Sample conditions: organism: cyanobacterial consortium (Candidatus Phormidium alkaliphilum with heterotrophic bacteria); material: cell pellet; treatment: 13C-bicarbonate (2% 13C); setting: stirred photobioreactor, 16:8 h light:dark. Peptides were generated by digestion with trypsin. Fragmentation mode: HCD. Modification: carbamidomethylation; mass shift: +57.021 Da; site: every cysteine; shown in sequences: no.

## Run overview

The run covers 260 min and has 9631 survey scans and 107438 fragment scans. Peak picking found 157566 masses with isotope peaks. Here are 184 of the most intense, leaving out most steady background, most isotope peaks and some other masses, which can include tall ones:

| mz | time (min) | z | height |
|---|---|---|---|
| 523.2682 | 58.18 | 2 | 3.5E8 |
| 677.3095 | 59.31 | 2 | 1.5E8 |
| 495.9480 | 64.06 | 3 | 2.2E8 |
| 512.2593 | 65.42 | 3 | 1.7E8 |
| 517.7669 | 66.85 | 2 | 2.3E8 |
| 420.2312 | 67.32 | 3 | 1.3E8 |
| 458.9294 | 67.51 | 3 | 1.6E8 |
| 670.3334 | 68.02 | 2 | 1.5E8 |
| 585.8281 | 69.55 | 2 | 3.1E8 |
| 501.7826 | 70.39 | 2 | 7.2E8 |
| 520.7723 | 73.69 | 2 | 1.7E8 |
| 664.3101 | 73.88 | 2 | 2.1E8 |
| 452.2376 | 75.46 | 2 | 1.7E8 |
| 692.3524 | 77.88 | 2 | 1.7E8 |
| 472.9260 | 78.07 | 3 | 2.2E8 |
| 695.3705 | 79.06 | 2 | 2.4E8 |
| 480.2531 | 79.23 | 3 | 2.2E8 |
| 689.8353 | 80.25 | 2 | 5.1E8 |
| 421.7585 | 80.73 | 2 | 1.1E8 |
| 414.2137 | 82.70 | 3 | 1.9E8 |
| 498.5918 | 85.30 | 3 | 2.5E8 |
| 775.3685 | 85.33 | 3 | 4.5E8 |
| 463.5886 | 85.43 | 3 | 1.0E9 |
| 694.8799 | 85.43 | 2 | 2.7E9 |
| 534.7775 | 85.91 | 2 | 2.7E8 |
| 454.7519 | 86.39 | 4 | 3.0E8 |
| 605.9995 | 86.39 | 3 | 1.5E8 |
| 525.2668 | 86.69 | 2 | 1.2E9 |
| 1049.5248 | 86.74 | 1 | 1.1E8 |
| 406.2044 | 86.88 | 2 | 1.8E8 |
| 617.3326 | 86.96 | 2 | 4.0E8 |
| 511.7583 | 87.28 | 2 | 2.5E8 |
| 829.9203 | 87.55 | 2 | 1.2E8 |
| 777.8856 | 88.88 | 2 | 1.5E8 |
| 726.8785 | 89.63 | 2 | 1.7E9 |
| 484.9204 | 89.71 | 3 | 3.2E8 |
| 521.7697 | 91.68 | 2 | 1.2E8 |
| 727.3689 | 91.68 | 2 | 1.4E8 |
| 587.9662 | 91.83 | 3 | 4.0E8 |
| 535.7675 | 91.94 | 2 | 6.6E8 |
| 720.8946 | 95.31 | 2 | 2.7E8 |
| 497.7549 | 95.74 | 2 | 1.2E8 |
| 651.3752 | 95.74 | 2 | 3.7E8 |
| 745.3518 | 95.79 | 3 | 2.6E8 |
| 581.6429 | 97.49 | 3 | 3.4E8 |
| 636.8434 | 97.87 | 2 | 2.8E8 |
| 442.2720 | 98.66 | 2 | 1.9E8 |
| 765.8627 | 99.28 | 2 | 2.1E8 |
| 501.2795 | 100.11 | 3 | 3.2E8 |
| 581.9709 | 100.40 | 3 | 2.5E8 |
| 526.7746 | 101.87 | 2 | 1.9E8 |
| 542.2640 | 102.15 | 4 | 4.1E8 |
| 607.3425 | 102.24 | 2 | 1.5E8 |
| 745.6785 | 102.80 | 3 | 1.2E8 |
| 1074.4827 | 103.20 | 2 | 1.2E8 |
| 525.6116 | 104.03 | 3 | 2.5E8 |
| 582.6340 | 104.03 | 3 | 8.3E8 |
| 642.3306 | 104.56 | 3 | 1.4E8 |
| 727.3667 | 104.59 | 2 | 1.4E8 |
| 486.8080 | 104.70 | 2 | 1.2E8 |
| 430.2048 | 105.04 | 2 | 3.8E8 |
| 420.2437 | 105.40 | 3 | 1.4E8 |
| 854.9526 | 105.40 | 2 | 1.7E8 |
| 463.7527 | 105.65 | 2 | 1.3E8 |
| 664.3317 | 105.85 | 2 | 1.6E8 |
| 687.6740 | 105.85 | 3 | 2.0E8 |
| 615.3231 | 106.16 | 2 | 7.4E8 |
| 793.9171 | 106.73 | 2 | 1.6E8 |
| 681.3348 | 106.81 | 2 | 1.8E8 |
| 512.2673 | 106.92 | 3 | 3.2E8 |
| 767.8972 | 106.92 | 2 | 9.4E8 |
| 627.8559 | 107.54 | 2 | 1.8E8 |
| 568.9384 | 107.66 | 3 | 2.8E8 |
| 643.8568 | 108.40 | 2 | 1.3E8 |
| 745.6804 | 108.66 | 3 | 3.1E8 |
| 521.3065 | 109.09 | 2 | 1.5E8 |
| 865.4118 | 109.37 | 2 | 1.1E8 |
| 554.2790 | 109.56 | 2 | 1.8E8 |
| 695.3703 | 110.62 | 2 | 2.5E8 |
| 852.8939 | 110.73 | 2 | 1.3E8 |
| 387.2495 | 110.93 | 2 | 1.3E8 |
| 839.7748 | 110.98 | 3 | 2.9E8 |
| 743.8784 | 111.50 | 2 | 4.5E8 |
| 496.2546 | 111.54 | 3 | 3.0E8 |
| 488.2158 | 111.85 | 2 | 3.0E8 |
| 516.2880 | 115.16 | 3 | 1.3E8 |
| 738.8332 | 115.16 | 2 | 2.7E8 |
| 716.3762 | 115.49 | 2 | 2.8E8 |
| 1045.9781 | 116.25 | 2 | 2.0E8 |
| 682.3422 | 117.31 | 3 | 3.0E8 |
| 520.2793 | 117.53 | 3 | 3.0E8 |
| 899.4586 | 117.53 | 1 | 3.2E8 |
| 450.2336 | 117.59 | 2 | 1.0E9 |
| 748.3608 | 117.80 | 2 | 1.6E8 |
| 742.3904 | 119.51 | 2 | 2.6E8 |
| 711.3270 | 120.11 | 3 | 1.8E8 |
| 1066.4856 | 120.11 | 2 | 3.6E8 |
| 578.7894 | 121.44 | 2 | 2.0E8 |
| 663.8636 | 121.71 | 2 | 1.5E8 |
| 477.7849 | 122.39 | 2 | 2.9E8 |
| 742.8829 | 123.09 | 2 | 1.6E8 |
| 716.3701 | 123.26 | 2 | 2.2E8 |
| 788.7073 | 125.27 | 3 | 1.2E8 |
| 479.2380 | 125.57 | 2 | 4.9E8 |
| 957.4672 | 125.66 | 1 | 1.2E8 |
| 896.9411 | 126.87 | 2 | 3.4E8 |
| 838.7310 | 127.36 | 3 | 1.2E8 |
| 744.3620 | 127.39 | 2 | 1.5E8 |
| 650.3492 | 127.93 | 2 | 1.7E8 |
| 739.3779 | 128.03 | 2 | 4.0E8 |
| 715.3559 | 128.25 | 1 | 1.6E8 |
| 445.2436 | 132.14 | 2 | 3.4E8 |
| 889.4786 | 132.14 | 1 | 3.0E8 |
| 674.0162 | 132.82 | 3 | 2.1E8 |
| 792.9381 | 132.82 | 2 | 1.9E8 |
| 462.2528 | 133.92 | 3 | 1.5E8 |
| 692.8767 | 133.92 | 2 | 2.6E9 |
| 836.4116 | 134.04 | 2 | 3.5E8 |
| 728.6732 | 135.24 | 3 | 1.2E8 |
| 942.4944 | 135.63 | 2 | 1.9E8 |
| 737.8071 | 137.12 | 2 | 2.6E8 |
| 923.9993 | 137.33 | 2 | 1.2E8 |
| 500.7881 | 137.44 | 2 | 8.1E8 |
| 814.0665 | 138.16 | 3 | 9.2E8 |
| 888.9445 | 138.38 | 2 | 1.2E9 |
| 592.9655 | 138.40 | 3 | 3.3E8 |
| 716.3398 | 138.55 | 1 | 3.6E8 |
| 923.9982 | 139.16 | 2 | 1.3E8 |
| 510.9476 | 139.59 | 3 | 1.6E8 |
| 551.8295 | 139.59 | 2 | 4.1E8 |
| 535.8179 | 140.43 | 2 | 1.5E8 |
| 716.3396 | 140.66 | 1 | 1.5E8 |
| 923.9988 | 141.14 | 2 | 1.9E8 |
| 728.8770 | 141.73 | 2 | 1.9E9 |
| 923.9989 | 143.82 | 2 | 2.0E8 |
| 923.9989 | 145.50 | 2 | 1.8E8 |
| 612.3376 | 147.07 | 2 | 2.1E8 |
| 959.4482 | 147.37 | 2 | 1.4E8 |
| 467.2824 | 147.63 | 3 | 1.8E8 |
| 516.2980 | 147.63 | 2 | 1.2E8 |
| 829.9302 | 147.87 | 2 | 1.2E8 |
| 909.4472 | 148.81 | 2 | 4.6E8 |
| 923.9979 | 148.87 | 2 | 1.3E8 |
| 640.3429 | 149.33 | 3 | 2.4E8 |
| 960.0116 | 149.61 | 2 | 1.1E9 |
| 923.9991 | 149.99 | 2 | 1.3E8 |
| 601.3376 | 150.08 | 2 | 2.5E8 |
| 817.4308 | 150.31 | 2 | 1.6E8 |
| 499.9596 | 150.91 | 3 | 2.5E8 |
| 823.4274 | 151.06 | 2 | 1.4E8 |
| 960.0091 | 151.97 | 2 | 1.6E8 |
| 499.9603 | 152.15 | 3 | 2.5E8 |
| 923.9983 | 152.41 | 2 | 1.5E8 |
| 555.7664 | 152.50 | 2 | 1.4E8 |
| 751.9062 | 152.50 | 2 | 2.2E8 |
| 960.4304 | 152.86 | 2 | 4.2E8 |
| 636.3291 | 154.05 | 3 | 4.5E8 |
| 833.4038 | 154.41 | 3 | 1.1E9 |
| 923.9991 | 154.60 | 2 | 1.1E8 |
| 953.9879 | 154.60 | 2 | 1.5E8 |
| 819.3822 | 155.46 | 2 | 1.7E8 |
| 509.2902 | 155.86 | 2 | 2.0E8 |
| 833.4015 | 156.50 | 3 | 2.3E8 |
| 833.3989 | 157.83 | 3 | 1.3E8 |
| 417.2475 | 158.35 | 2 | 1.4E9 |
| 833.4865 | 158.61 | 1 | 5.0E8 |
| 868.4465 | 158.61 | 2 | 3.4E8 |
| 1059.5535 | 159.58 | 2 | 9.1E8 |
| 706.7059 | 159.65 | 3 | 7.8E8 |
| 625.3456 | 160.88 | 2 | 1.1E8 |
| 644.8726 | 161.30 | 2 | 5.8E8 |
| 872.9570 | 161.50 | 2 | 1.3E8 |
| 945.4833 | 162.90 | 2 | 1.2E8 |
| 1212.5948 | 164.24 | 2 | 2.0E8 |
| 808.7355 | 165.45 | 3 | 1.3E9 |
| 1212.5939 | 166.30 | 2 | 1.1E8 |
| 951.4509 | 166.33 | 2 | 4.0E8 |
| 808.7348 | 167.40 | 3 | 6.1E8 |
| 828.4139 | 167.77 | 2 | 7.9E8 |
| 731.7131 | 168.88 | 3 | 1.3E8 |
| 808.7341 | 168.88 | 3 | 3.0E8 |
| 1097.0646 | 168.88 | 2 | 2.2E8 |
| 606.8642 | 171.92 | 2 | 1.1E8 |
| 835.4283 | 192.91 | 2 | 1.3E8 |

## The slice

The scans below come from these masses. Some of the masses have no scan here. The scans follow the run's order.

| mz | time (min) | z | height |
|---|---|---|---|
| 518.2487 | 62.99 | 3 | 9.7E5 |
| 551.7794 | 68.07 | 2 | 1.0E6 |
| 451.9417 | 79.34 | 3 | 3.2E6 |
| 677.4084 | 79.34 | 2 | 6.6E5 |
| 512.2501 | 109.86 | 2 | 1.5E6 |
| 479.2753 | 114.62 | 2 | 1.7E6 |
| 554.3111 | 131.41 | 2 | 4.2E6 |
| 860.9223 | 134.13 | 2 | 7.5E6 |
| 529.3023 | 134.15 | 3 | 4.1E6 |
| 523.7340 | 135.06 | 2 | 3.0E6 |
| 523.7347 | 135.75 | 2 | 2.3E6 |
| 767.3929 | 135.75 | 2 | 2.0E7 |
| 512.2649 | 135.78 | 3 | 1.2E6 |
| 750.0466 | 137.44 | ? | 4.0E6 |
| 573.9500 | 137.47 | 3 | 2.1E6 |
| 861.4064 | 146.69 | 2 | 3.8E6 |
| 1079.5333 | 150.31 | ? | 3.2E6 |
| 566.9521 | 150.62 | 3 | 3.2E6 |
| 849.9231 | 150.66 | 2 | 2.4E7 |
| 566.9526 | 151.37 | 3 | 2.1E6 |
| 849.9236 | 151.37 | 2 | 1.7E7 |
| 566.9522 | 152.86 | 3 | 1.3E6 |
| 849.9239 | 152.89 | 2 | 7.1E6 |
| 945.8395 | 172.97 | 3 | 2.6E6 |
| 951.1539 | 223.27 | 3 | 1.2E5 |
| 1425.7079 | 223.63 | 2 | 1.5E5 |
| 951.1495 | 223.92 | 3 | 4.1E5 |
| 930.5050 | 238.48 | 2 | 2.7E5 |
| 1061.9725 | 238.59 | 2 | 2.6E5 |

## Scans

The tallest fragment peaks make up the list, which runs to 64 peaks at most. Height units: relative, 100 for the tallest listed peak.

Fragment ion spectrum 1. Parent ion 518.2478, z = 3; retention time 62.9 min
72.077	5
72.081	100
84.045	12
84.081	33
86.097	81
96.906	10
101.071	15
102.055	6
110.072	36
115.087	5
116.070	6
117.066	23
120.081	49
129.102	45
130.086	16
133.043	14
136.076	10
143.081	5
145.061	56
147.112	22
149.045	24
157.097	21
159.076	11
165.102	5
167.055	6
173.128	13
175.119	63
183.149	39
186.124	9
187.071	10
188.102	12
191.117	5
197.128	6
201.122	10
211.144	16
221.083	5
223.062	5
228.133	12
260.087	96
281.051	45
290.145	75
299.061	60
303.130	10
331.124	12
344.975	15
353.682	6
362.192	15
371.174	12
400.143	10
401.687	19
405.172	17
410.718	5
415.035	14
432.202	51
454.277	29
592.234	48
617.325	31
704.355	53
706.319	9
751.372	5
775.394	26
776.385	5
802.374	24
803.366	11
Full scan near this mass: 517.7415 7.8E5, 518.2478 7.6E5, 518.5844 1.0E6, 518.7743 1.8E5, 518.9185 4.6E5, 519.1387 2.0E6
Best match: HKDELGAPLCPCR
Posterior probability: 50%
Also possible: none of these (50%)
Explained peaks: [(86.097, "imm(L/I)"), (175.119, "y(1)"), (432.202, "y(3)"), (592.234, "y(4)"), (110.072, "imm(H)"), (84.081, "imm(K-17)"), (802.374, "y(6)"), (401.687, "y(6)^2"), (133.043, "imm(C(cam))"), (84.045, "imm(E-18)"), (371.174, "internal-PLC"), (102.055, "imm(E)"), (751.372, "b(7)")]

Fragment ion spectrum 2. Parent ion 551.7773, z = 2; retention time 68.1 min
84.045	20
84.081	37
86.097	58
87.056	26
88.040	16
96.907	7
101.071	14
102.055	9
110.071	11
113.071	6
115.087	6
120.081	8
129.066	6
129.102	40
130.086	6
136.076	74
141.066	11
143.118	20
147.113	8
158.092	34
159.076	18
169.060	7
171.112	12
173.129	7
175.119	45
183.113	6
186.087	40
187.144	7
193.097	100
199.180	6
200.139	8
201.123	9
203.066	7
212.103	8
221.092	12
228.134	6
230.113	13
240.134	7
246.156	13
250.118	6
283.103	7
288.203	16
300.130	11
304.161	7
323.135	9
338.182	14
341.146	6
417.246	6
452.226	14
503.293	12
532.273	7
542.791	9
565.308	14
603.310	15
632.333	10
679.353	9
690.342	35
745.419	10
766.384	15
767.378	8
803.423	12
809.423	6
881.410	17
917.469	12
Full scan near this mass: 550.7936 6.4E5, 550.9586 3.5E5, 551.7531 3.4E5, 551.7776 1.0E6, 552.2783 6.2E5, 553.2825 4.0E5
Best match: NANLSADEIR
Posterior probability: 99%
Explained peaks: [(86.097, "imm(L/I)"), (175.119, "y(1)"), (186.087, "b(2)"), (690.342, "y(6)"), (158.092, "a(2)"), (87.056, "a(1)"), (84.045, "imm(E-18)"), (288.203, "y(2)"), (88.040, "imm(D)"), (603.310, "y(5)"), (917.469, "y(8)"), (803.423, "y(7)"), (300.130, "b(3)"), (102.055, "imm(E)"), (283.103, "b(3)-17"), (169.060, "b(2)-17"), (532.273, "y(4)"), (417.246, "y(3)")]

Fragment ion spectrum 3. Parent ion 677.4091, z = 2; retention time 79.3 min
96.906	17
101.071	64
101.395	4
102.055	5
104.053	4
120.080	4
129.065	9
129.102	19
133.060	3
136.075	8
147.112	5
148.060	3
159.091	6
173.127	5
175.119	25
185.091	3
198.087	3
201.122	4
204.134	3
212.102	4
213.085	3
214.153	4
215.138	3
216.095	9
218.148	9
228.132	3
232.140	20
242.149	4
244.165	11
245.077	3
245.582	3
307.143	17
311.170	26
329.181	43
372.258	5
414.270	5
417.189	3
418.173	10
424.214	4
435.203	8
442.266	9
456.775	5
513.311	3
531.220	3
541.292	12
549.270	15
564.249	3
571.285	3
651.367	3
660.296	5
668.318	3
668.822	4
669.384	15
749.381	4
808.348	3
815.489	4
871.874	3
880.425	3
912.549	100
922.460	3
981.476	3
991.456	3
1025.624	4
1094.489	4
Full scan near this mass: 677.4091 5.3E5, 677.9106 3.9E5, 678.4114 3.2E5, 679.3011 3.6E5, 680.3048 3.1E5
Best match: LSQLPGTSVVKPK
Posterior probability: 99%
Explained peaks: [(912.549, "y(9)"), (101.071, "imm(Q)"), (329.181, "b(3)"), (311.170, "b(3)-18"), (129.102, "y(1)-18"), (541.292, "internal-PGTSVV"), (244.165, "y(2)"), (442.266, "b(4)"), (372.258, "y(3)"), (173.127, "a(2)"), (456.775, "y(9)^2"), (414.270, "a(4)"), (147.112, "y(1)"), (1025.624, "y(10)"), (201.122, "b(2)"), (815.489, "y(8)"), (513.311, "y(10)^2")]

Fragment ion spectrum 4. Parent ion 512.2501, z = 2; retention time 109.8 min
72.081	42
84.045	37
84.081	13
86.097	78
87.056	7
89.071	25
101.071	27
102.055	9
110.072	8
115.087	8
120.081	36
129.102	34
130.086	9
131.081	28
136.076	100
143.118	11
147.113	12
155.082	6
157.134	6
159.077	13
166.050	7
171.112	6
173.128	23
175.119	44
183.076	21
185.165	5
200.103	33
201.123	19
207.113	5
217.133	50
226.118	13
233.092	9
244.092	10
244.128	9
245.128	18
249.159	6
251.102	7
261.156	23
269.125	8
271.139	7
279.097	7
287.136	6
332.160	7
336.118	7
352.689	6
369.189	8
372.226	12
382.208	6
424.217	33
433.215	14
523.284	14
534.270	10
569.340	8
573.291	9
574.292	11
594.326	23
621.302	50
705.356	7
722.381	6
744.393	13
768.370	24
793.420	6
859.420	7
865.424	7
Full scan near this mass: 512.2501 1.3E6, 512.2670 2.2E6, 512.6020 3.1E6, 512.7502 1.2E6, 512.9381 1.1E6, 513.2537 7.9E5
Best match: SAPFSMIDR
Posterior probability: 99%
Explained peaks: [(86.097, "imm(L/I)"), (621.302, "y(5)"), (175.119, "y(1)"), (120.081, "imm(F)"), (131.081, "a(2)"), (768.370, "y(6)"), (433.215, "y(7)^2"), (159.077, "b(2)"), (534.270, "y(4)"), (865.424, "y(7)"), (332.160, "internal-PFS")]

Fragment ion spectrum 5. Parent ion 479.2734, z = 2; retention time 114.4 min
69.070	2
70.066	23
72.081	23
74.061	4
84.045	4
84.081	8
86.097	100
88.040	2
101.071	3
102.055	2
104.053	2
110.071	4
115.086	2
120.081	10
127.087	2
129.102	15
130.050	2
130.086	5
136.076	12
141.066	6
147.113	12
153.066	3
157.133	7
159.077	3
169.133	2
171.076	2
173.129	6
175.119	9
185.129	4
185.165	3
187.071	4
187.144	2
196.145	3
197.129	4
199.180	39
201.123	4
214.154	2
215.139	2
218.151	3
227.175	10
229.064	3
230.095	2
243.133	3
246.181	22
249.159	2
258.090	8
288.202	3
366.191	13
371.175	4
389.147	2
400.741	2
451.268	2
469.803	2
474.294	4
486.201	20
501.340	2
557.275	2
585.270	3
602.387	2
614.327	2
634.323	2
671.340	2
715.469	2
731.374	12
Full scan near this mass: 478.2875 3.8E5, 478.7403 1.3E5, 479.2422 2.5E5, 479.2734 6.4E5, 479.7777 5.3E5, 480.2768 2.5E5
Best match: ILPCLDVK
Posterior probability: 95%
Explained peaks: [(86.097, "imm(L/I)"), (199.180, "a(2)"), (70.066, "imm(P)"), (72.081, "imm(V)"), (246.181, "y(2)"), (486.201, "internal-PCLD"), (129.102, "y(1)-18"), (366.191, "y(6)^2"), (731.374, "y(6)"), (147.113, "y(1)"), (227.175, "b(2)"), (258.090, "internal-PC"), (84.081, "imm(K-17)"), (130.086, "y(1)-17"), (371.175, "internal-LPC"), (474.294, "y(4)"), (585.270, "internal-PCLDV"), (634.323, "y(5)"), (389.147, "internal-CLD"), (230.095, "internal-PC-28"), (88.040, "imm(D)")]

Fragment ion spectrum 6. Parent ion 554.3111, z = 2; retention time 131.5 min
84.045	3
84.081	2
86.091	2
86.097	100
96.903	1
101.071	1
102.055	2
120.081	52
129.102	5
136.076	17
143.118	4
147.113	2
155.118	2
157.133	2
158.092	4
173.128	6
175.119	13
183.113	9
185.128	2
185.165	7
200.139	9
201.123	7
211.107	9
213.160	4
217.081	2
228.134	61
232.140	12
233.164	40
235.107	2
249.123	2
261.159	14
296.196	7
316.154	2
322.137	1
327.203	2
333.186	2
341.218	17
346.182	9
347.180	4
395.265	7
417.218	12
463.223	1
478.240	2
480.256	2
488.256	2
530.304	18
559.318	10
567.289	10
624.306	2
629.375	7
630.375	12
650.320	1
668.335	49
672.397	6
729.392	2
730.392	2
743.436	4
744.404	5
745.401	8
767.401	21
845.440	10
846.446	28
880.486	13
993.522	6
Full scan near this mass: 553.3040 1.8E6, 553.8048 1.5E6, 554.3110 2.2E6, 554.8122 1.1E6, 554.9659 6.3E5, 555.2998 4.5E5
Best match: LNLVTSFTGR
Posterior probability: 99%
Explained peaks: [(86.097, "imm(L/I)"), (228.134, "b(2)"), (120.081, "imm(F)"), (668.335, "y(6)"), (767.401, "y(7)"), (341.218, "b(3)"), (880.486, "y(8)"), (175.119, "y(1)"), (232.140, "y(2)"), (567.289, "y(5)"), (200.139, "a(2)"), (211.107, "b(2)-17"), (183.113, "internal-VT-18"), (185.165, "internal-LV-28"), (201.123, "internal-VT"), (173.128, "internal-VT-28"), (213.160, "internal-LV"), (158.092, "y(1)-17"), (249.123, "internal-FT"), (480.256, "y(4)"), (333.186, "y(3)"), (327.203, "internal-NLV"), (235.107, "internal-SF"), (650.320, "y(6)-18")]

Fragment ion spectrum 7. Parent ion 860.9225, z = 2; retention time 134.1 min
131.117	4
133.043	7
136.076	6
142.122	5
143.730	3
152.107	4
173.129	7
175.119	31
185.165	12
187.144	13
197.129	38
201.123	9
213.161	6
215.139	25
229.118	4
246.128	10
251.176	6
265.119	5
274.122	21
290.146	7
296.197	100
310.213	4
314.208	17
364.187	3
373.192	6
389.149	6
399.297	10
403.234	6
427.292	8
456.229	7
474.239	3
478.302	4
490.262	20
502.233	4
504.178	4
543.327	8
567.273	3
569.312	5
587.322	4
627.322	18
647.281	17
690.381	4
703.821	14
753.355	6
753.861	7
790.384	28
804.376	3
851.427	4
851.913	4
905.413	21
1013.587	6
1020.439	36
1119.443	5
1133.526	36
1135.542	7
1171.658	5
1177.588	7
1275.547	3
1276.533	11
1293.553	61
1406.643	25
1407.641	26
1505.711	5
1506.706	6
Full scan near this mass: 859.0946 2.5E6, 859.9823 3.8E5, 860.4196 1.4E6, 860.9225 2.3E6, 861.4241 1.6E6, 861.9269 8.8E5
Best match: LTVICLDDYHSLDR as its M+1 isotope
Posterior probability: 99%
Explained peaks: [(296.197, "b(3)-18"), (1293.553, "y(10)"), (197.129, "b(2)-18"), (1133.526, "y(9)"), (1020.439, "y(8)"), (175.119, "y(1)"), (790.384, "y(6)"), (1407.641, "y(11)+i"), (1406.643, "y(11)"), (215.139, "b(2)"), (905.413, "y(7)"), (274.122, "internal-IC"), (490.262, "y(4)"), (627.322, "y(5)"), (647.281, "y(10)^2"), (314.208, "b(3)"), (703.821, "y(11)^2"), (187.144, "a(2)"), (185.165, "internal-VI-28"), (1276.533, "y(10)-17"), (246.128, "internal-IC-28"), (399.297, "a(4)"), (201.123, "internal-TV"), (427.292, "b(4)"), (290.146, "y(2)"), (133.043, "imm(C(cam))"), (173.129, "internal-TV-28"), (753.861, "y(12)^2+i"), (753.355, "y(12)^2"), (1506.706, "y(12)+i"), (136.076, "imm(Y)"), (213.161, "internal-VI"), (389.149, "internal-CLD"), (373.192, "internal-VIC"), (403.234, "y(3)"), (1505.711, "y(12)"), (569.312, "b(5)-18"), (851.913, "p-17^2"), (229.118, "internal-LD"), (504.178, "internal-CLDD"), (502.233, "internal-ICLD"), (587.322, "b(5)"), (851.427, "p-18^2"), (474.239, "internal-TVIC"), (1275.547, "y(10)-18")]

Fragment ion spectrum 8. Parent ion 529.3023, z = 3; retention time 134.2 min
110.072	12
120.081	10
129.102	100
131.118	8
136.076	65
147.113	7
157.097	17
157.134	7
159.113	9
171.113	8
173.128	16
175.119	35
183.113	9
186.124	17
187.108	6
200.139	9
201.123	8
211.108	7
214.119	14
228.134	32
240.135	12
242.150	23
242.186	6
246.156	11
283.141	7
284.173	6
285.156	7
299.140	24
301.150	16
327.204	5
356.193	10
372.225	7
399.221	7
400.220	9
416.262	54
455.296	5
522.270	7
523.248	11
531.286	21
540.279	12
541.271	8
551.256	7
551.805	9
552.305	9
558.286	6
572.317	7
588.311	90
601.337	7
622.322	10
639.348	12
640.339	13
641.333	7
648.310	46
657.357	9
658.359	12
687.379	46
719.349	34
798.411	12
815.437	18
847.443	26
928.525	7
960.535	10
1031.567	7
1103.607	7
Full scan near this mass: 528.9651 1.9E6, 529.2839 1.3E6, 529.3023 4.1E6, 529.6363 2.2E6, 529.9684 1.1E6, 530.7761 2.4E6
Best match: GVLNVAAIKAPGFGDR as its M+1 isotope
Posterior probability: 99%
Explained peaks: [(129.102, "a(2)"), (648.310, "y(6)"), (175.119, "y(1)"), (719.349, "y(7)"), (847.443, "y(8)"), (242.150, "internal-VAA"), (157.097, "b(2)"), (658.359, "y(13)^2"), (356.193, "internal-NVAA"), (120.081, "imm(F)"), (960.535, "y(9)"), (552.305, "y(11)^2+i"), (551.805, "y(11)^2"), (1031.567, "y(10)"), (551.256, "y(5)"), (285.156, "internal-NVA"), (601.337, "y(12)^2"), (242.186, "a(3)"), (327.204, "internal-VLN")]

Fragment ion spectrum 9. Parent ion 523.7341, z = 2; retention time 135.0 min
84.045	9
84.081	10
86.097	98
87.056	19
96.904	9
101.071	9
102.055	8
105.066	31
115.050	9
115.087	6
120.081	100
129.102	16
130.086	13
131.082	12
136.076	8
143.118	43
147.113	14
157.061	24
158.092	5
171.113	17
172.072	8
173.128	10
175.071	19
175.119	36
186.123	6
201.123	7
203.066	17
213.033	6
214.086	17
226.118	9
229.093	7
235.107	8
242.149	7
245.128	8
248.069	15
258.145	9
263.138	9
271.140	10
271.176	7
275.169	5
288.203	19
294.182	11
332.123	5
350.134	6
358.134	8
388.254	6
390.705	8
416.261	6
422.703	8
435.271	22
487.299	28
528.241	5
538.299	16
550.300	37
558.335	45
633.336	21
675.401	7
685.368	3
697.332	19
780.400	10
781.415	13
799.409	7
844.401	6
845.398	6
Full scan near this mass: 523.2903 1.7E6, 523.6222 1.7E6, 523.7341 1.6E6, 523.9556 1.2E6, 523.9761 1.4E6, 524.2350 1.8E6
Best match: SDFM[Oxidation]DFLR
Posterior probability: 99%
Explained peaks: [(120.081, "imm(F)"), (86.097, "imm(L/I)"), (550.300, "y(4)"), (175.119, "y(1)"), (435.271, "y(3)"), (633.336, "y(5)-64"), (697.332, "y(5)"), (288.203, "y(2)"), (175.071, "a(2)"), (203.066, "b(2)"), (780.400, "y(6)-64"), (422.703, "y(6)^2"), (390.705, "y(6)-64^2"), (271.176, "y(2)-17"), (350.134, "b(3)"), (844.401, "y(6)"), (332.123, "b(3)-18"), (158.092, "y(1)-17")]

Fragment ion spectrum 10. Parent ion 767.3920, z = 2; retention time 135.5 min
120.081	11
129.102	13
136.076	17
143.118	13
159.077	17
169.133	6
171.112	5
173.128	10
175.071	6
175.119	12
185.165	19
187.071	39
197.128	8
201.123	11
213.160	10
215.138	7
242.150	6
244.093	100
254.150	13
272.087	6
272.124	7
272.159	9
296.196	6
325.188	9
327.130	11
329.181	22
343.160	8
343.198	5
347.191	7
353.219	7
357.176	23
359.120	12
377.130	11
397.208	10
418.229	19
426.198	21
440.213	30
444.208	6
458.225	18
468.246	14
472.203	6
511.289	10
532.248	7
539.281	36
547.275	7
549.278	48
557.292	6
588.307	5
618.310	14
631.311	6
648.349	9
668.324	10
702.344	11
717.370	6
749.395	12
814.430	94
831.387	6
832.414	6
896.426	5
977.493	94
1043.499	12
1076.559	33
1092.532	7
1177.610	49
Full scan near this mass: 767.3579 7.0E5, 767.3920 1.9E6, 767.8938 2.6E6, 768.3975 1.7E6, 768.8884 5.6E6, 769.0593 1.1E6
Best match: DAGLTVYPVAEAAEK
Posterior probability: 99%
Explained peaks: [(244.093, "b(3)"), (814.430, "y(8)"), (977.493, "y(9)"), (1177.610, "y(11)"), (187.071, "b(2)"), (539.281, "b(6)-18"), (1076.559, "y(10)"), (440.213, "b(5)-18"), (357.176, "b(4)"), (329.181, "y(3)-18"), (418.229, "y(4)"), (458.225, "b(5)"), (159.077, "a(2)"), (136.076, "imm(Y)"), (618.310, "y(6)"), (468.246, "internal-PVAEA"), (143.118, "internal-GL-28"), (254.150, "internal-GLT-18"), (129.102, "y(1)-18"), (201.123, "internal-TV"), (702.344, "b(7)-18"), (173.128, "internal-TV-28"), (397.208, "internal-PVAE"), (272.159, "internal-GLT"), (197.128, "internal-PV"), (343.160, "internal-AEAA"), (547.275, "y(5)"), (347.191, "y(3)"), (272.124, "internal-AEA"), (215.138, "internal-LT"), (557.292, "b(6)"), (169.133, "internal-PV-28"), (242.150, "internal-AGL"), (717.370, "y(7)"), (343.198, "internal-AGLT"), (171.112, "internal-GL")]

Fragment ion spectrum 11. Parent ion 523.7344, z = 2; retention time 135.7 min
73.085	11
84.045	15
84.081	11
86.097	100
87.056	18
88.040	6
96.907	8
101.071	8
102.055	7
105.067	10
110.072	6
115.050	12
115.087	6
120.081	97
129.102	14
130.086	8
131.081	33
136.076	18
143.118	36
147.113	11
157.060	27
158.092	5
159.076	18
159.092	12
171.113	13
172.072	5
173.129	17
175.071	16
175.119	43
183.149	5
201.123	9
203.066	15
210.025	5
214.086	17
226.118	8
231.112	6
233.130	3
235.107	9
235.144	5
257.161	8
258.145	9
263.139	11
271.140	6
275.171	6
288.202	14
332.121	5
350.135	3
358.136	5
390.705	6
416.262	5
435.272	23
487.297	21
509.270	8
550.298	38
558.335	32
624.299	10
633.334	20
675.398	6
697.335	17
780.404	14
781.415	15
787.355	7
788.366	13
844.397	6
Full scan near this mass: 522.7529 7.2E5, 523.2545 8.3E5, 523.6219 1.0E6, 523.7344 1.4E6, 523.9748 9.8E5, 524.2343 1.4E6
The same precursor as scan 9. Recurring here: scan 9's b(2), b(3), y(1), y(2), y(3), y(4), y(5) and y(6).
Best match: SDFM[Oxidation]DFLR
Posterior probability: 99%
Explained peaks: [(86.097, "imm(L/I)"), (120.081, "imm(F)"), (175.119, "y(1)"), (550.298, "y(4)"), (435.272, "y(3)"), (633.334, "y(5)-64"), (697.335, "y(5)"), (175.071, "a(2)"), (203.066, "b(2)"), (780.404, "y(6)-64"), (288.202, "y(2)"), (844.397, "y(6)"), (88.040, "imm(D)"), (158.092, "y(1)-17"), (332.121, "b(3)-18"), (350.135, "b(3)")]

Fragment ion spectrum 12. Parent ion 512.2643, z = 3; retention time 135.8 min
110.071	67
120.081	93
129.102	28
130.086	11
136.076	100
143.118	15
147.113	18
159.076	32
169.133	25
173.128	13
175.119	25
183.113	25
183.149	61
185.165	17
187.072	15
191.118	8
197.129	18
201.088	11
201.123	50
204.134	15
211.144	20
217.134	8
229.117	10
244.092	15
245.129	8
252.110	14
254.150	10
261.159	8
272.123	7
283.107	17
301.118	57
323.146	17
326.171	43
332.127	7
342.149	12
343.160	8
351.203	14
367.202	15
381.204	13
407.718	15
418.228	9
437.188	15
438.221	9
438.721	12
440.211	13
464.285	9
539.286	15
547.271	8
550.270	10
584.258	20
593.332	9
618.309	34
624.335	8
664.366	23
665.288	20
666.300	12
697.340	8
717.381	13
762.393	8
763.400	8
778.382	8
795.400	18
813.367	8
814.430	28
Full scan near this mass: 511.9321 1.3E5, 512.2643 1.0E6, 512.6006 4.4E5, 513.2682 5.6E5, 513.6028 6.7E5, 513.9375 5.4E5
Best match: DAGLTVYPVAEAAEK as its M+1 isotope
Posterior probability: 99%
Explained peaks: [(136.076, "imm(Y)"), (618.309, "y(6)"), (159.076, "a(2)"), (129.102, "y(1)-18"), (814.430, "y(8)"), (147.113, "y(1)"), (539.286, "b(6)-18"), (187.072, "b(2)"), (407.718, "y(8)^2"), (244.092, "b(3)"), (717.381, "y(7)"), (440.211, "b(5)-18"), (130.086, "y(1)-17"), (418.228, "y(4)"), (547.271, "y(5)"), (343.160, "internal-AEAA"), (272.123, "internal-AEA")]

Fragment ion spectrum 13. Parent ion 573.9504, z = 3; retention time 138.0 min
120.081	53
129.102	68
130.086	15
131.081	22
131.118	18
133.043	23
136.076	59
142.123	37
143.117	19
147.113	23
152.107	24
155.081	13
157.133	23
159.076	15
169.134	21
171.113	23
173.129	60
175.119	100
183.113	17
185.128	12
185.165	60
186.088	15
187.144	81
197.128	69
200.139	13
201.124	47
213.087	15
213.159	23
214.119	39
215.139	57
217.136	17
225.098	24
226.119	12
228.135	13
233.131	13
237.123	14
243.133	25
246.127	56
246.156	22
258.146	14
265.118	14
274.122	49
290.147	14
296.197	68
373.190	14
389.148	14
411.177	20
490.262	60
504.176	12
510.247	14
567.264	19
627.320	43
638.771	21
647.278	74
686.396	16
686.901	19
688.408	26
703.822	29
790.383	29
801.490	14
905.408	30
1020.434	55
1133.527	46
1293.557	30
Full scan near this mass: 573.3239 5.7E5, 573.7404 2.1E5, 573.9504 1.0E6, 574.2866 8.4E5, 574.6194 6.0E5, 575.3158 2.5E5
Best match: LTVICLDDYHSLDR
Posterior probability: 99%
Explained peaks: [(175.119, "y(1)"), (187.144, "a(2)"), (647.278, "y(10)^2"), (197.128, "b(2)-18"), (296.197, "b(3)-18"), (185.165, "internal-VI-28"), (173.129, "internal-TV-28"), (490.262, "y(4)"), (136.076, "imm(Y)"), (215.139, "b(2)"), (246.127, "internal-IC-28"), (1020.434, "y(8)"), (274.122, "internal-IC"), (201.124, "internal-TV"), (1133.527, "y(9)"), (627.320, "y(5)"), (905.408, "y(7)"), (1293.557, "y(10)"), (790.383, "y(6)"), (703.822, "y(11)^2"), (225.098, "internal-HS"), (213.159, "internal-VI"), (133.043, "imm(C(cam))"), (638.771, "y(10)-17^2"), (567.264, "y(9)^2"), (183.113, "internal-TV-18"), (373.190, "internal-VIC"), (290.147, "y(2)"), (389.148, "internal-CLD"), (237.123, "y(4)-17^2"), (504.176, "internal-CLDD")]

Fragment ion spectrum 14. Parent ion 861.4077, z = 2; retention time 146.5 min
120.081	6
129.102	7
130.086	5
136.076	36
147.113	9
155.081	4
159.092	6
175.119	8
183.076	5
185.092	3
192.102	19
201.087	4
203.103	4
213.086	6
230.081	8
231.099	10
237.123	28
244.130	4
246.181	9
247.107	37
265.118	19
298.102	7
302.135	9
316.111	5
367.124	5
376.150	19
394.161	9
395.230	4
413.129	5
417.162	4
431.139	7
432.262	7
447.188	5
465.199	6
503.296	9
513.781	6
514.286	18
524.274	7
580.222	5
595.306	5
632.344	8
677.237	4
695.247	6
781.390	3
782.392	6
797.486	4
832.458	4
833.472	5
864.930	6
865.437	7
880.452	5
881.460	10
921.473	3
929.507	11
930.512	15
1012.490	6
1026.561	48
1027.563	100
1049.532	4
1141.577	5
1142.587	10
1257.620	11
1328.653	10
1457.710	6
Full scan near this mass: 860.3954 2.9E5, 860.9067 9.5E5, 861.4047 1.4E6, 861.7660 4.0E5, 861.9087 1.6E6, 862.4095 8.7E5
Best match: YTEADDPPSIEAWVK as its M+1 isotope
Posterior probability: 99%
Explained peaks: [(1027.563, "y(9)+i"), (1026.561, "y(9)"), (247.107, "b(2)-18"), (136.076, "imm(Y)"), (237.123, "a(2)"), (265.118, "b(2)"), (376.150, "b(3)-18"), (514.286, "y(9)^2+i"), (930.512, "y(8)+i"), (929.507, "y(8)"), (1142.587, "y(10)+i"), (231.099, "internal-TE"), (394.161, "b(3)"), (147.113, "y(1)"), (246.181, "y(2)"), (503.296, "y(4)"), (302.135, "internal-TEA"), (632.344, "y(5)"), (431.139, "internal-EADD"), (432.262, "y(3)"), (298.102, "internal-EAD-18"), (524.274, "internal-PPSIE"), (129.102, "y(1)-18"), (513.781, "y(9)^2"), (159.092, "imm(W)"), (465.199, "b(4)"), (695.247, "b(6)"), (213.086, "internal-DP"), (580.222, "b(5)"), (130.086, "y(1)-17"), (183.076, "internal-EA-18"), (1141.577, "y(10)"), (316.111, "internal-EAD"), (447.188, "b(4)-18"), (595.306, "internal-PPSIEA"), (417.162, "internal-TEAD"), (677.237, "b(6)-18"), (201.087, "internal-EA"), (203.103, "internal-TE-28"), (832.458, "y(7)"), (395.230, "internal-PPSI"), (185.092, "internal-PS")]

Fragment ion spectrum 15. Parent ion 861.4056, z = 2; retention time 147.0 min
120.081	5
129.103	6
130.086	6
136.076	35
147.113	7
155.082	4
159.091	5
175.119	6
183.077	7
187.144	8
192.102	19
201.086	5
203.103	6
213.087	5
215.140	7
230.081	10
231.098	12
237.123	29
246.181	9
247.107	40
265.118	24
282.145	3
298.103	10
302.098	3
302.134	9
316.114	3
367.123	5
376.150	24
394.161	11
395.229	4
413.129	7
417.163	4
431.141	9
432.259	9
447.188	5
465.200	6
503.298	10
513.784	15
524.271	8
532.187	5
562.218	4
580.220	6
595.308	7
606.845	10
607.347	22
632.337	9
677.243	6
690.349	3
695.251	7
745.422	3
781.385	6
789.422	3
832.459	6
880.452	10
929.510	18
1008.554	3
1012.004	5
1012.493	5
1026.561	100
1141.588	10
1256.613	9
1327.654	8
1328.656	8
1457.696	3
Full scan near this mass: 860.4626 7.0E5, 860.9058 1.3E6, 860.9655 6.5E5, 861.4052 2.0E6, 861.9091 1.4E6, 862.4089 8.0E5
Best match: YTEADDPPSIEAWVK as its M+1 isotope
Posterior probability: 99%
Explained peaks: [(1026.561, "y(9)"), (247.107, "b(2)-18"), (136.076, "imm(Y)"), (237.123, "a(2)"), (376.150, "b(3)-18"), (265.118, "b(2)"), (929.510, "y(8)"), (513.784, "y(9)^2"), (231.098, "internal-TE"), (394.161, "b(3)"), (298.103, "internal-EAD-18"), (503.298, "y(4)"), (1141.588, "y(10)"), (432.259, "y(3)"), (246.181, "y(2)"), (1256.613, "y(11)"), (632.337, "y(5)"), (302.134, "internal-TEA"), (431.141, "internal-EADD"), (1328.656, "y(12)+i"), (1327.654, "y(12)"), (524.271, "internal-PPSIE"), (147.113, "y(1)"), (595.308, "internal-PPSIEA"), (695.251, "b(6)"), (183.077, "internal-EA-18"), (203.103, "internal-TE-28"), (580.220, "b(5)"), (129.103, "y(1)-18"), (677.243, "b(6)-18"), (130.086, "y(1)-17"), (465.200, "b(4)"), (832.459, "y(7)"), (159.091, "imm(W)"), (201.086, "internal-EA"), (213.087, "internal-DP"), (447.188, "b(4)-18"), (417.163, "internal-TEAD"), (562.218, "b(5)-18"), (395.229, "internal-PPSI"), (282.145, "internal-PPS"), (316.114, "internal-EAD"), (1008.554, "y(9)-18"), (745.422, "y(6)"), (302.098, "internal-ADD")]

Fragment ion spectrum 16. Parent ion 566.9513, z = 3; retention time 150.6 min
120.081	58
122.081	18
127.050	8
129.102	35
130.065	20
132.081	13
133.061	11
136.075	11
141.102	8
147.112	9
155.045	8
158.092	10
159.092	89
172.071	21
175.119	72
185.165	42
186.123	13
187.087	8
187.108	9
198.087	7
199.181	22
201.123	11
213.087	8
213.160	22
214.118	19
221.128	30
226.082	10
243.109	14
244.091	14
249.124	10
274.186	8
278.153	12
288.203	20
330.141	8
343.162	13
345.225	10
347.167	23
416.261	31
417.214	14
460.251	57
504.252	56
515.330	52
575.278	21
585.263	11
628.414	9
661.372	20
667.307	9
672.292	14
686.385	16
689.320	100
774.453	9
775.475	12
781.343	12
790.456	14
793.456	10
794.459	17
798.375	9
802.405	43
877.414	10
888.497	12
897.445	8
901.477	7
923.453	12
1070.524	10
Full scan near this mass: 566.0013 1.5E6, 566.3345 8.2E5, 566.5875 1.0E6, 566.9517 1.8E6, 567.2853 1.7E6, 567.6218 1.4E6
Best match: GNAQDVVNVINDIGDR
Posterior probability: 99%
Explained peaks: [(689.320, "y(6)"), (175.119, "y(1)"), (460.251, "y(4)"), (802.405, "y(7)"), (347.167, "y(3)"), (172.071, "b(2)"), (575.278, "y(5)"), (672.292, "y(6)-17"), (243.109, "b(3)"), (343.162, "internal-QDV"), (781.343, "b(8)-17"), (585.263, "b(6)"), (158.092, "y(1)-17"), (226.082, "b(3)-17"), (667.307, "b(7)-17"), (798.375, "b(8)"), (897.445, "b(9)"), (155.045, "b(2)-17"), (330.141, "y(3)-17"), (901.477, "y(8)")]

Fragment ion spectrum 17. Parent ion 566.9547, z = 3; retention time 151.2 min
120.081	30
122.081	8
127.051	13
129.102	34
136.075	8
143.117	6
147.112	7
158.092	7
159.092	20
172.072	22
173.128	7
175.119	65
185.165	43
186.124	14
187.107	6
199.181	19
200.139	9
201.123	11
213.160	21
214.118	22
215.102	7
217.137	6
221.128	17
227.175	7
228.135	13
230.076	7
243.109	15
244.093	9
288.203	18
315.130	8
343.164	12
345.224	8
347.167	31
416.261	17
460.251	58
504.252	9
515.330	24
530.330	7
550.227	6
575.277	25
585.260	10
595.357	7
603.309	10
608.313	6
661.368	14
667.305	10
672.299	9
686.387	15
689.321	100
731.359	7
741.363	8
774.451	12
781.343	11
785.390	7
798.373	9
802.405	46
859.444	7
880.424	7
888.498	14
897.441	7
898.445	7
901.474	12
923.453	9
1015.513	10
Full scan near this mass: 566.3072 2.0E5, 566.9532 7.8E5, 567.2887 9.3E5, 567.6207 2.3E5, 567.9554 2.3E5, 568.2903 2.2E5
Same precursor as scan 16. Shared peaks include that scan's b(9), y(1), y(3), y(4), y(5), y(6), y(7) and y(8).
Best match: GNAQDVVNVINDIGDR
Posterior probability: 90%
Explained peaks: [(689.321, "y(6)"), (175.119, "y(1)"), (460.251, "y(4)"), (802.405, "y(7)"), (185.165, "internal-VI-28"), (347.167, "y(3)"), (575.277, "y(5)"), (214.118, "internal-VN"), (172.072, "b(2)"), (213.160, "internal-VI"), (243.109, "b(3)"), (186.124, "internal-VN-28"), (228.135, "internal-IN"), (343.164, "internal-QDV"), (901.474, "y(8)"), (781.343, "b(8)-17"), (585.260, "b(6)"), (667.305, "b(7)-17"), (1015.513, "y(9)"), (672.299, "y(6)-17"), (798.373, "b(8)"), (244.093, "internal-QD"), (200.139, "internal-IN-28"), (315.130, "internal-AQD"), (158.092, "y(1)-17"), (215.102, "internal-DV"), (898.445, "b(9)+i"), (897.441, "b(9)"), (230.076, "internal-ND"), (880.424, "b(9)-17"), (187.107, "internal-DV-28")]

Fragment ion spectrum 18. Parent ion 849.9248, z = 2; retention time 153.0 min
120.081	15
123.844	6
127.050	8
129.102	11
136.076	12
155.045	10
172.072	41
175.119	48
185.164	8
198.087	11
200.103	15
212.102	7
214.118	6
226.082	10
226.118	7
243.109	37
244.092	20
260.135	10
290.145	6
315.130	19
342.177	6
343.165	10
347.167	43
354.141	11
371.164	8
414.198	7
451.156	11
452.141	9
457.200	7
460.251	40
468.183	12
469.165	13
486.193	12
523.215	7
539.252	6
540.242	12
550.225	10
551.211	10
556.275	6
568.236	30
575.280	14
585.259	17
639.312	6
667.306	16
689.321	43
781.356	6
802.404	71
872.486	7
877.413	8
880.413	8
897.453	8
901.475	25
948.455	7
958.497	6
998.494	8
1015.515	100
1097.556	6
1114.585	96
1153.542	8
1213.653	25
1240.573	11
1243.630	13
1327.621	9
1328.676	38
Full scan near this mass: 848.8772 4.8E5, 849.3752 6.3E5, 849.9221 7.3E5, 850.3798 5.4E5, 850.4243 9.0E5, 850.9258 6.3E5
The same neutral mass as scan 16, at another charge, but 2 min later. Recurring here: that scan's b(6), y(1), y(3), y(4), y(5), y(6), y(7) and y(8).
Best match: GNAQDVVNVINDIGDR
Posterior probability: 99%
Explained peaks: [(1015.515, "y(9)"), (1114.585, "y(10)"), (802.404, "y(7)"), (175.119, "y(1)"), (689.321, "y(6)"), (347.167, "y(3)"), (172.072, "b(2)"), (460.251, "y(4)"), (1328.676, "y(12)"), (243.109, "b(3)"), (568.236, "b(6)-17"), (901.475, "y(8)"), (1213.653, "y(11)"), (244.092, "internal-QD"), (315.130, "internal-AQD"), (585.259, "b(6)"), (667.306, "b(7)-17"), (200.103, "internal-AQ"), (575.280, "y(5)"), (469.165, "b(5)-17"), (468.183, "b(5)-18"), (486.193, "b(5)"), (354.141, "b(4)-17"), (226.082, "b(3)-17"), (155.045, "b(2)-17"), (371.164, "b(4)"), (998.494, "y(9)-17"), (880.413, "b(9)-17"), (414.198, "internal-AQDV"), (214.118, "internal-VN"), (290.145, "y(2)"), (1097.556, "y(10)-17")]

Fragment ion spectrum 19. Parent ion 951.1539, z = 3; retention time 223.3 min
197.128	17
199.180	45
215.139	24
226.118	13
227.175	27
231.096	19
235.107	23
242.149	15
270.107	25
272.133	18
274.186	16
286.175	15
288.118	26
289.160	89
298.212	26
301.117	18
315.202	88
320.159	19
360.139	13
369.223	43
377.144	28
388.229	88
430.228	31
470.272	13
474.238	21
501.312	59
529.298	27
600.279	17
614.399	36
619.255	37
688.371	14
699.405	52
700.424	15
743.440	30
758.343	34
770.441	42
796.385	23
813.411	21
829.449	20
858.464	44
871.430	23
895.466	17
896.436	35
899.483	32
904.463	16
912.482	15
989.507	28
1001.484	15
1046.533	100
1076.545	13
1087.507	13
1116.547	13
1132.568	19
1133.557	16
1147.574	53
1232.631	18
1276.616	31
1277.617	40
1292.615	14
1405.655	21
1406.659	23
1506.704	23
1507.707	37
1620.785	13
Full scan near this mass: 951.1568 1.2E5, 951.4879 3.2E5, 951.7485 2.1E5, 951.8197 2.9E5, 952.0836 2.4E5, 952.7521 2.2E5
Best match: ATDLNQGIVYGVLTEETGMDELLVNR as its M+1 isotope
Posterior probability: 90%
Explained peaks: [(1046.533, "y(9)"), (289.160, "y(2)"), (388.229, "y(3)"), (501.312, "y(4)"), (1147.574, "y(10)"), (199.180, "internal-LL-28"), (858.464, "y(7)"), (1277.617, "y(11)+i"), (1507.707, "y(13)+i"), (614.399, "y(5)"), (1276.616, "y(11)"), (743.440, "y(6)"), (989.507, "y(8)"), (227.175, "internal-LL"), (288.118, "b(3)"), (270.107, "b(3)-18"), (215.139, "internal-LT"), (1506.704, "y(13)"), (796.385, "b(8)-17"), (1406.659, "y(12)+i"), (813.411, "b(8)"), (1405.655, "y(12)"), (1132.568, "b(11)"), (231.096, "internal-TE"), (320.159, "internal-VYG"), (272.133, "y(2)-17"), (197.128, "internal-LT-18"), (912.482, "b(9)"), (360.139, "internal-TEE")]

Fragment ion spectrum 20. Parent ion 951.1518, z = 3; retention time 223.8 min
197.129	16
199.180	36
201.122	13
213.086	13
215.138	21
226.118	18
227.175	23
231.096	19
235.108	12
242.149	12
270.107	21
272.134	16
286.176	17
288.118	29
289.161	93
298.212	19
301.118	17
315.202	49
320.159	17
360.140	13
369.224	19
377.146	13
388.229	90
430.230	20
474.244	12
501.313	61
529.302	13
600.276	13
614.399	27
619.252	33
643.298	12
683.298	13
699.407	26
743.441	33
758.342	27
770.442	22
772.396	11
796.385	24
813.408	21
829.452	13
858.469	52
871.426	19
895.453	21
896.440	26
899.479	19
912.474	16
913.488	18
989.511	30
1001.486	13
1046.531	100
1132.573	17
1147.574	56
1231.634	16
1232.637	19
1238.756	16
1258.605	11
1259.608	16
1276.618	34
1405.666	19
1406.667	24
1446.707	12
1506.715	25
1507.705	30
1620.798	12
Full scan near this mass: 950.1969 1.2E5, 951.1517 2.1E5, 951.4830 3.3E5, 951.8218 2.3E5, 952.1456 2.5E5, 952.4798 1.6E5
Best match: ATDLNQGIVYGVLTEETGMDELLVNR as its M+1 isotope
Posterior probability: 99%
Explained peaks: [(1046.531, "y(9)"), (289.161, "y(2)"), (388.229, "y(3)"), (501.313, "y(4)"), (1147.574, "y(10)"), (858.469, "y(7)"), (199.180, "internal-LL-28"), (1276.618, "y(11)"), (743.441, "y(6)"), (1507.705, "y(13)+i"), (989.511, "y(8)"), (288.118, "b(3)"), (614.399, "y(5)"), (1506.715, "y(13)"), (1406.667, "y(12)+i"), (796.385, "b(8)-17"), (227.175, "internal-LL"), (215.138, "internal-LT"), (270.107, "b(3)-18"), (895.453, "b(9)-17"), (813.408, "b(8)"), (1405.666, "y(12)"), (1232.637, "b(12)+i"), (231.096, "internal-TE"), (1132.573, "b(11)"), (320.159, "internal-VYG"), (1259.608, "y(11)-17"), (912.474, "b(9)"), (197.129, "internal-LT-18"), (272.134, "y(2)-17"), (1231.634, "b(12)"), (213.086, "internal-TE-18"), (360.140, "internal-TEE"), (683.298, "b(7)-17"), (643.298, "b(6)"), (1258.605, "y(11)-18")]

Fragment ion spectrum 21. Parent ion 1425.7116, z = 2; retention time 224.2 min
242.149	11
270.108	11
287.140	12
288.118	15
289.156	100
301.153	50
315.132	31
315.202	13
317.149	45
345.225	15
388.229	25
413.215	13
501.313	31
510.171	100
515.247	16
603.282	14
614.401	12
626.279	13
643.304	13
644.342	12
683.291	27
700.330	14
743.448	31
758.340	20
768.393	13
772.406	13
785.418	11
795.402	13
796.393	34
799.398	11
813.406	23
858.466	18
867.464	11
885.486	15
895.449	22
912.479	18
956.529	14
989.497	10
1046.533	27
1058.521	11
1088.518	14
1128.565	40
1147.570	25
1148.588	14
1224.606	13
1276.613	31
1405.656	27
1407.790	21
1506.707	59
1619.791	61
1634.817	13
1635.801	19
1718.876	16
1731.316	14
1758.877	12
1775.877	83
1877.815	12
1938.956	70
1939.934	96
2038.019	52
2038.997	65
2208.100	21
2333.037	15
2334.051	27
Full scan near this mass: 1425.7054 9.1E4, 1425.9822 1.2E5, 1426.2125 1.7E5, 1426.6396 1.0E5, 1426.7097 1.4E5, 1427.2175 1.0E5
Best match: ATDLNQGIVYGVLTEETGMDELLVNR
Posterior probability: 99%
Explained peaks: [(1775.877, "y(16)"), (1938.956, "y(17)"), (1619.791, "y(14)"), (1506.707, "y(13)"), (2038.019, "y(18)"), (796.393, "b(8)-17"), (501.313, "y(4)"), (743.448, "y(6)"), (1276.613, "y(11)"), (683.291, "b(7)-17"), (1046.533, "y(9)"), (1405.656, "y(12)"), (388.229, "y(3)"), (1147.570, "y(10)"), (813.406, "b(8)"), (895.449, "b(9)-17"), (2208.100, "y(20)"), (912.479, "b(9)"), (858.466, "y(7)"), (1718.876, "y(15)"), (515.247, "b(5)"), (288.118, "b(3)"), (700.330, "b(7)"), (795.402, "b(8)-18"), (626.279, "b(6)-17"), (413.215, "internal-LNQG"), (643.304, "b(6)"), (614.401, "y(5)"), (1758.877, "y(16)-17"), (1058.521, "b(10)-17"), (270.108, "b(3)-18"), (785.418, "a(8)"), (989.497, "y(8)")]

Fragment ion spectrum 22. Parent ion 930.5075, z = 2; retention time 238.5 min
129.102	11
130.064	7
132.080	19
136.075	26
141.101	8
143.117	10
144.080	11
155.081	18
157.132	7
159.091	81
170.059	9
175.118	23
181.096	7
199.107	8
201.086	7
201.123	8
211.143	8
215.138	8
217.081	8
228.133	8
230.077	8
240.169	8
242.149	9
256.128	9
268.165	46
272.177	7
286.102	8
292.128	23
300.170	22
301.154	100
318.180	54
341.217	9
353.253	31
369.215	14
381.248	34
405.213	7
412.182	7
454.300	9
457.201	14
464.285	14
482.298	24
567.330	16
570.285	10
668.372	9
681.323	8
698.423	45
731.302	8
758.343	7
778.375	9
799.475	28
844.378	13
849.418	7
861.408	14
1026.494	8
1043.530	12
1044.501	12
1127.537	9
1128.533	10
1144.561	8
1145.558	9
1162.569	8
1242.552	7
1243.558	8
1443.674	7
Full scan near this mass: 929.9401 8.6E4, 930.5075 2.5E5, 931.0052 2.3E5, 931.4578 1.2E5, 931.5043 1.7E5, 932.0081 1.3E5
Best match: YQLNDNISITPGLIWL
Posterior probability: 90%
Explained peaks: [(159.091, "imm(W)"), (318.180, "y(2)"), (268.165, "internal-PGL"), (698.423, "y(6)"), (381.248, "internal-PGLI"), (799.475, "y(7)"), (136.075, "imm(Y)"), (292.128, "b(2)"), (300.170, "y(2)-18"), (567.330, "internal-PGLIW"), (369.215, "internal-ITPG"), (861.408, "b(7)"), (457.201, "internal-LNDN"), (844.378, "b(7)-17"), (1044.501, "b(9)-17"), (256.128, "internal-TPG"), (1145.558, "b(10)-17"), (1144.561, "b(10)-18"), (731.302, "b(6)-17"), (1162.569, "b(10)"), (405.213, "b(3)")]

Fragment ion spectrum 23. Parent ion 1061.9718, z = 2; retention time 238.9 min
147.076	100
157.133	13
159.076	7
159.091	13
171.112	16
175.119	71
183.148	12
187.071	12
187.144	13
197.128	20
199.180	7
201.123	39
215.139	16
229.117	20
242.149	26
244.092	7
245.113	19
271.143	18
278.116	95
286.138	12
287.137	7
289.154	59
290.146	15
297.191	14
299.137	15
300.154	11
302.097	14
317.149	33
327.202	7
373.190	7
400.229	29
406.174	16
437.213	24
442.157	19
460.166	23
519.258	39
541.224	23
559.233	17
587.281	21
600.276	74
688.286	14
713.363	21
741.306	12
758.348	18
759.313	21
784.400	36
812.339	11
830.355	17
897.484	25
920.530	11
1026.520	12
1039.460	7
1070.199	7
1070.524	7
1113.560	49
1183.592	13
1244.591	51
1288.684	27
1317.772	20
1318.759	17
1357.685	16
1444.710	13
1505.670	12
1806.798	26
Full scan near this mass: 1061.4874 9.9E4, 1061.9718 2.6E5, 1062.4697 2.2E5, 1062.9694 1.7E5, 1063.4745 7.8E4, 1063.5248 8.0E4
Best match: SADDAVEAASYFDYVIGAMQ
Posterior probability: 99%
Explained peaks: [(147.076, "y(1)"), (278.116, "y(2)"), (519.258, "y(5)"), (242.149, "internal-IGA"), (541.224, "b(6)-18"), (460.166, "b(5)"), (759.313, "b(8)"), (442.157, "b(5)-18"), (830.355, "b(9)"), (559.233, "b(6)"), (406.174, "y(4)"), (302.097, "internal-ADD"), (741.306, "b(8)-18"), (286.138, "internal-DAV"), (812.339, "b(9)-18"), (300.154, "internal-AVE"), (373.190, "internal-IGAM"), (159.076, "b(2)")]

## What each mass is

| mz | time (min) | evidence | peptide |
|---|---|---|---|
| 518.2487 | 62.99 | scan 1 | HKDELGAPLCPCR (only a guess) |
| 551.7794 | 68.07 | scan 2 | NANLSADEIR |
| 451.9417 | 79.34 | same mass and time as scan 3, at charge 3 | LSQLPGTSVVKPK |
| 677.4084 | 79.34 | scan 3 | LSQLPGTSVVKPK |
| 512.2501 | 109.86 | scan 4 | SAPFSMIDR |
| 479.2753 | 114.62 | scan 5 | ILPCLDVK |
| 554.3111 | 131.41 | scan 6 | LNLVTSFTGR |
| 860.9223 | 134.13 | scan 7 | LTVICLDDYHSLDR as its M+1 isotope |
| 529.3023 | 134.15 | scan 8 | GVLNVAAIKAPGFGDR as its M+1 isotope |
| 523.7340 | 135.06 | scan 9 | SDFM[Oxidation]DFLR |
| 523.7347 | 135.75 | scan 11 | SDFM[Oxidation]DFLR |
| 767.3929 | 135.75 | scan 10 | DAGLTVYPVAEAAEK |
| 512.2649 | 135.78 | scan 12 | DAGLTVYPVAEAAEK as its M+1 isotope |
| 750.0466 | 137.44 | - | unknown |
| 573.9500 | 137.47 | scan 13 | LTVICLDDYHSLDR |
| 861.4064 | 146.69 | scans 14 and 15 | YTEADDPPSIEAWVK as its M+1 isotope |
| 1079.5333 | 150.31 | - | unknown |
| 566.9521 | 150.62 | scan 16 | GNAQDVVNVINDIGDR |
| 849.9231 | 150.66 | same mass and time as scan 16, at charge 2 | GNAQDVVNVINDIGDR |
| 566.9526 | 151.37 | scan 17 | GNAQDVVNVINDIGDR |
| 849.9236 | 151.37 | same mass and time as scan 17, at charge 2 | GNAQDVVNVINDIGDR |
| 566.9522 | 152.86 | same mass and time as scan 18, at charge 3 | GNAQDVVNVINDIGDR |
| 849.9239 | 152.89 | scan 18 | GNAQDVVNVINDIGDR |
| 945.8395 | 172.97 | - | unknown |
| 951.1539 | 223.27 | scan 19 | ATDLNQGIVYGVLTEETGMDELLVNR as its M+1 isotope |
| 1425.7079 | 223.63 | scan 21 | ATDLNQGIVYGVLTEETGMDELLVNR |
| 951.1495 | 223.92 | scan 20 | ATDLNQGIVYGVLTEETGMDELLVNR as its M+1 isotope |
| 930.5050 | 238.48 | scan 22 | YQLNDNISITPGLIWL |
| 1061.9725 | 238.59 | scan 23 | SADDAVEAASYFDYVIGAMQ |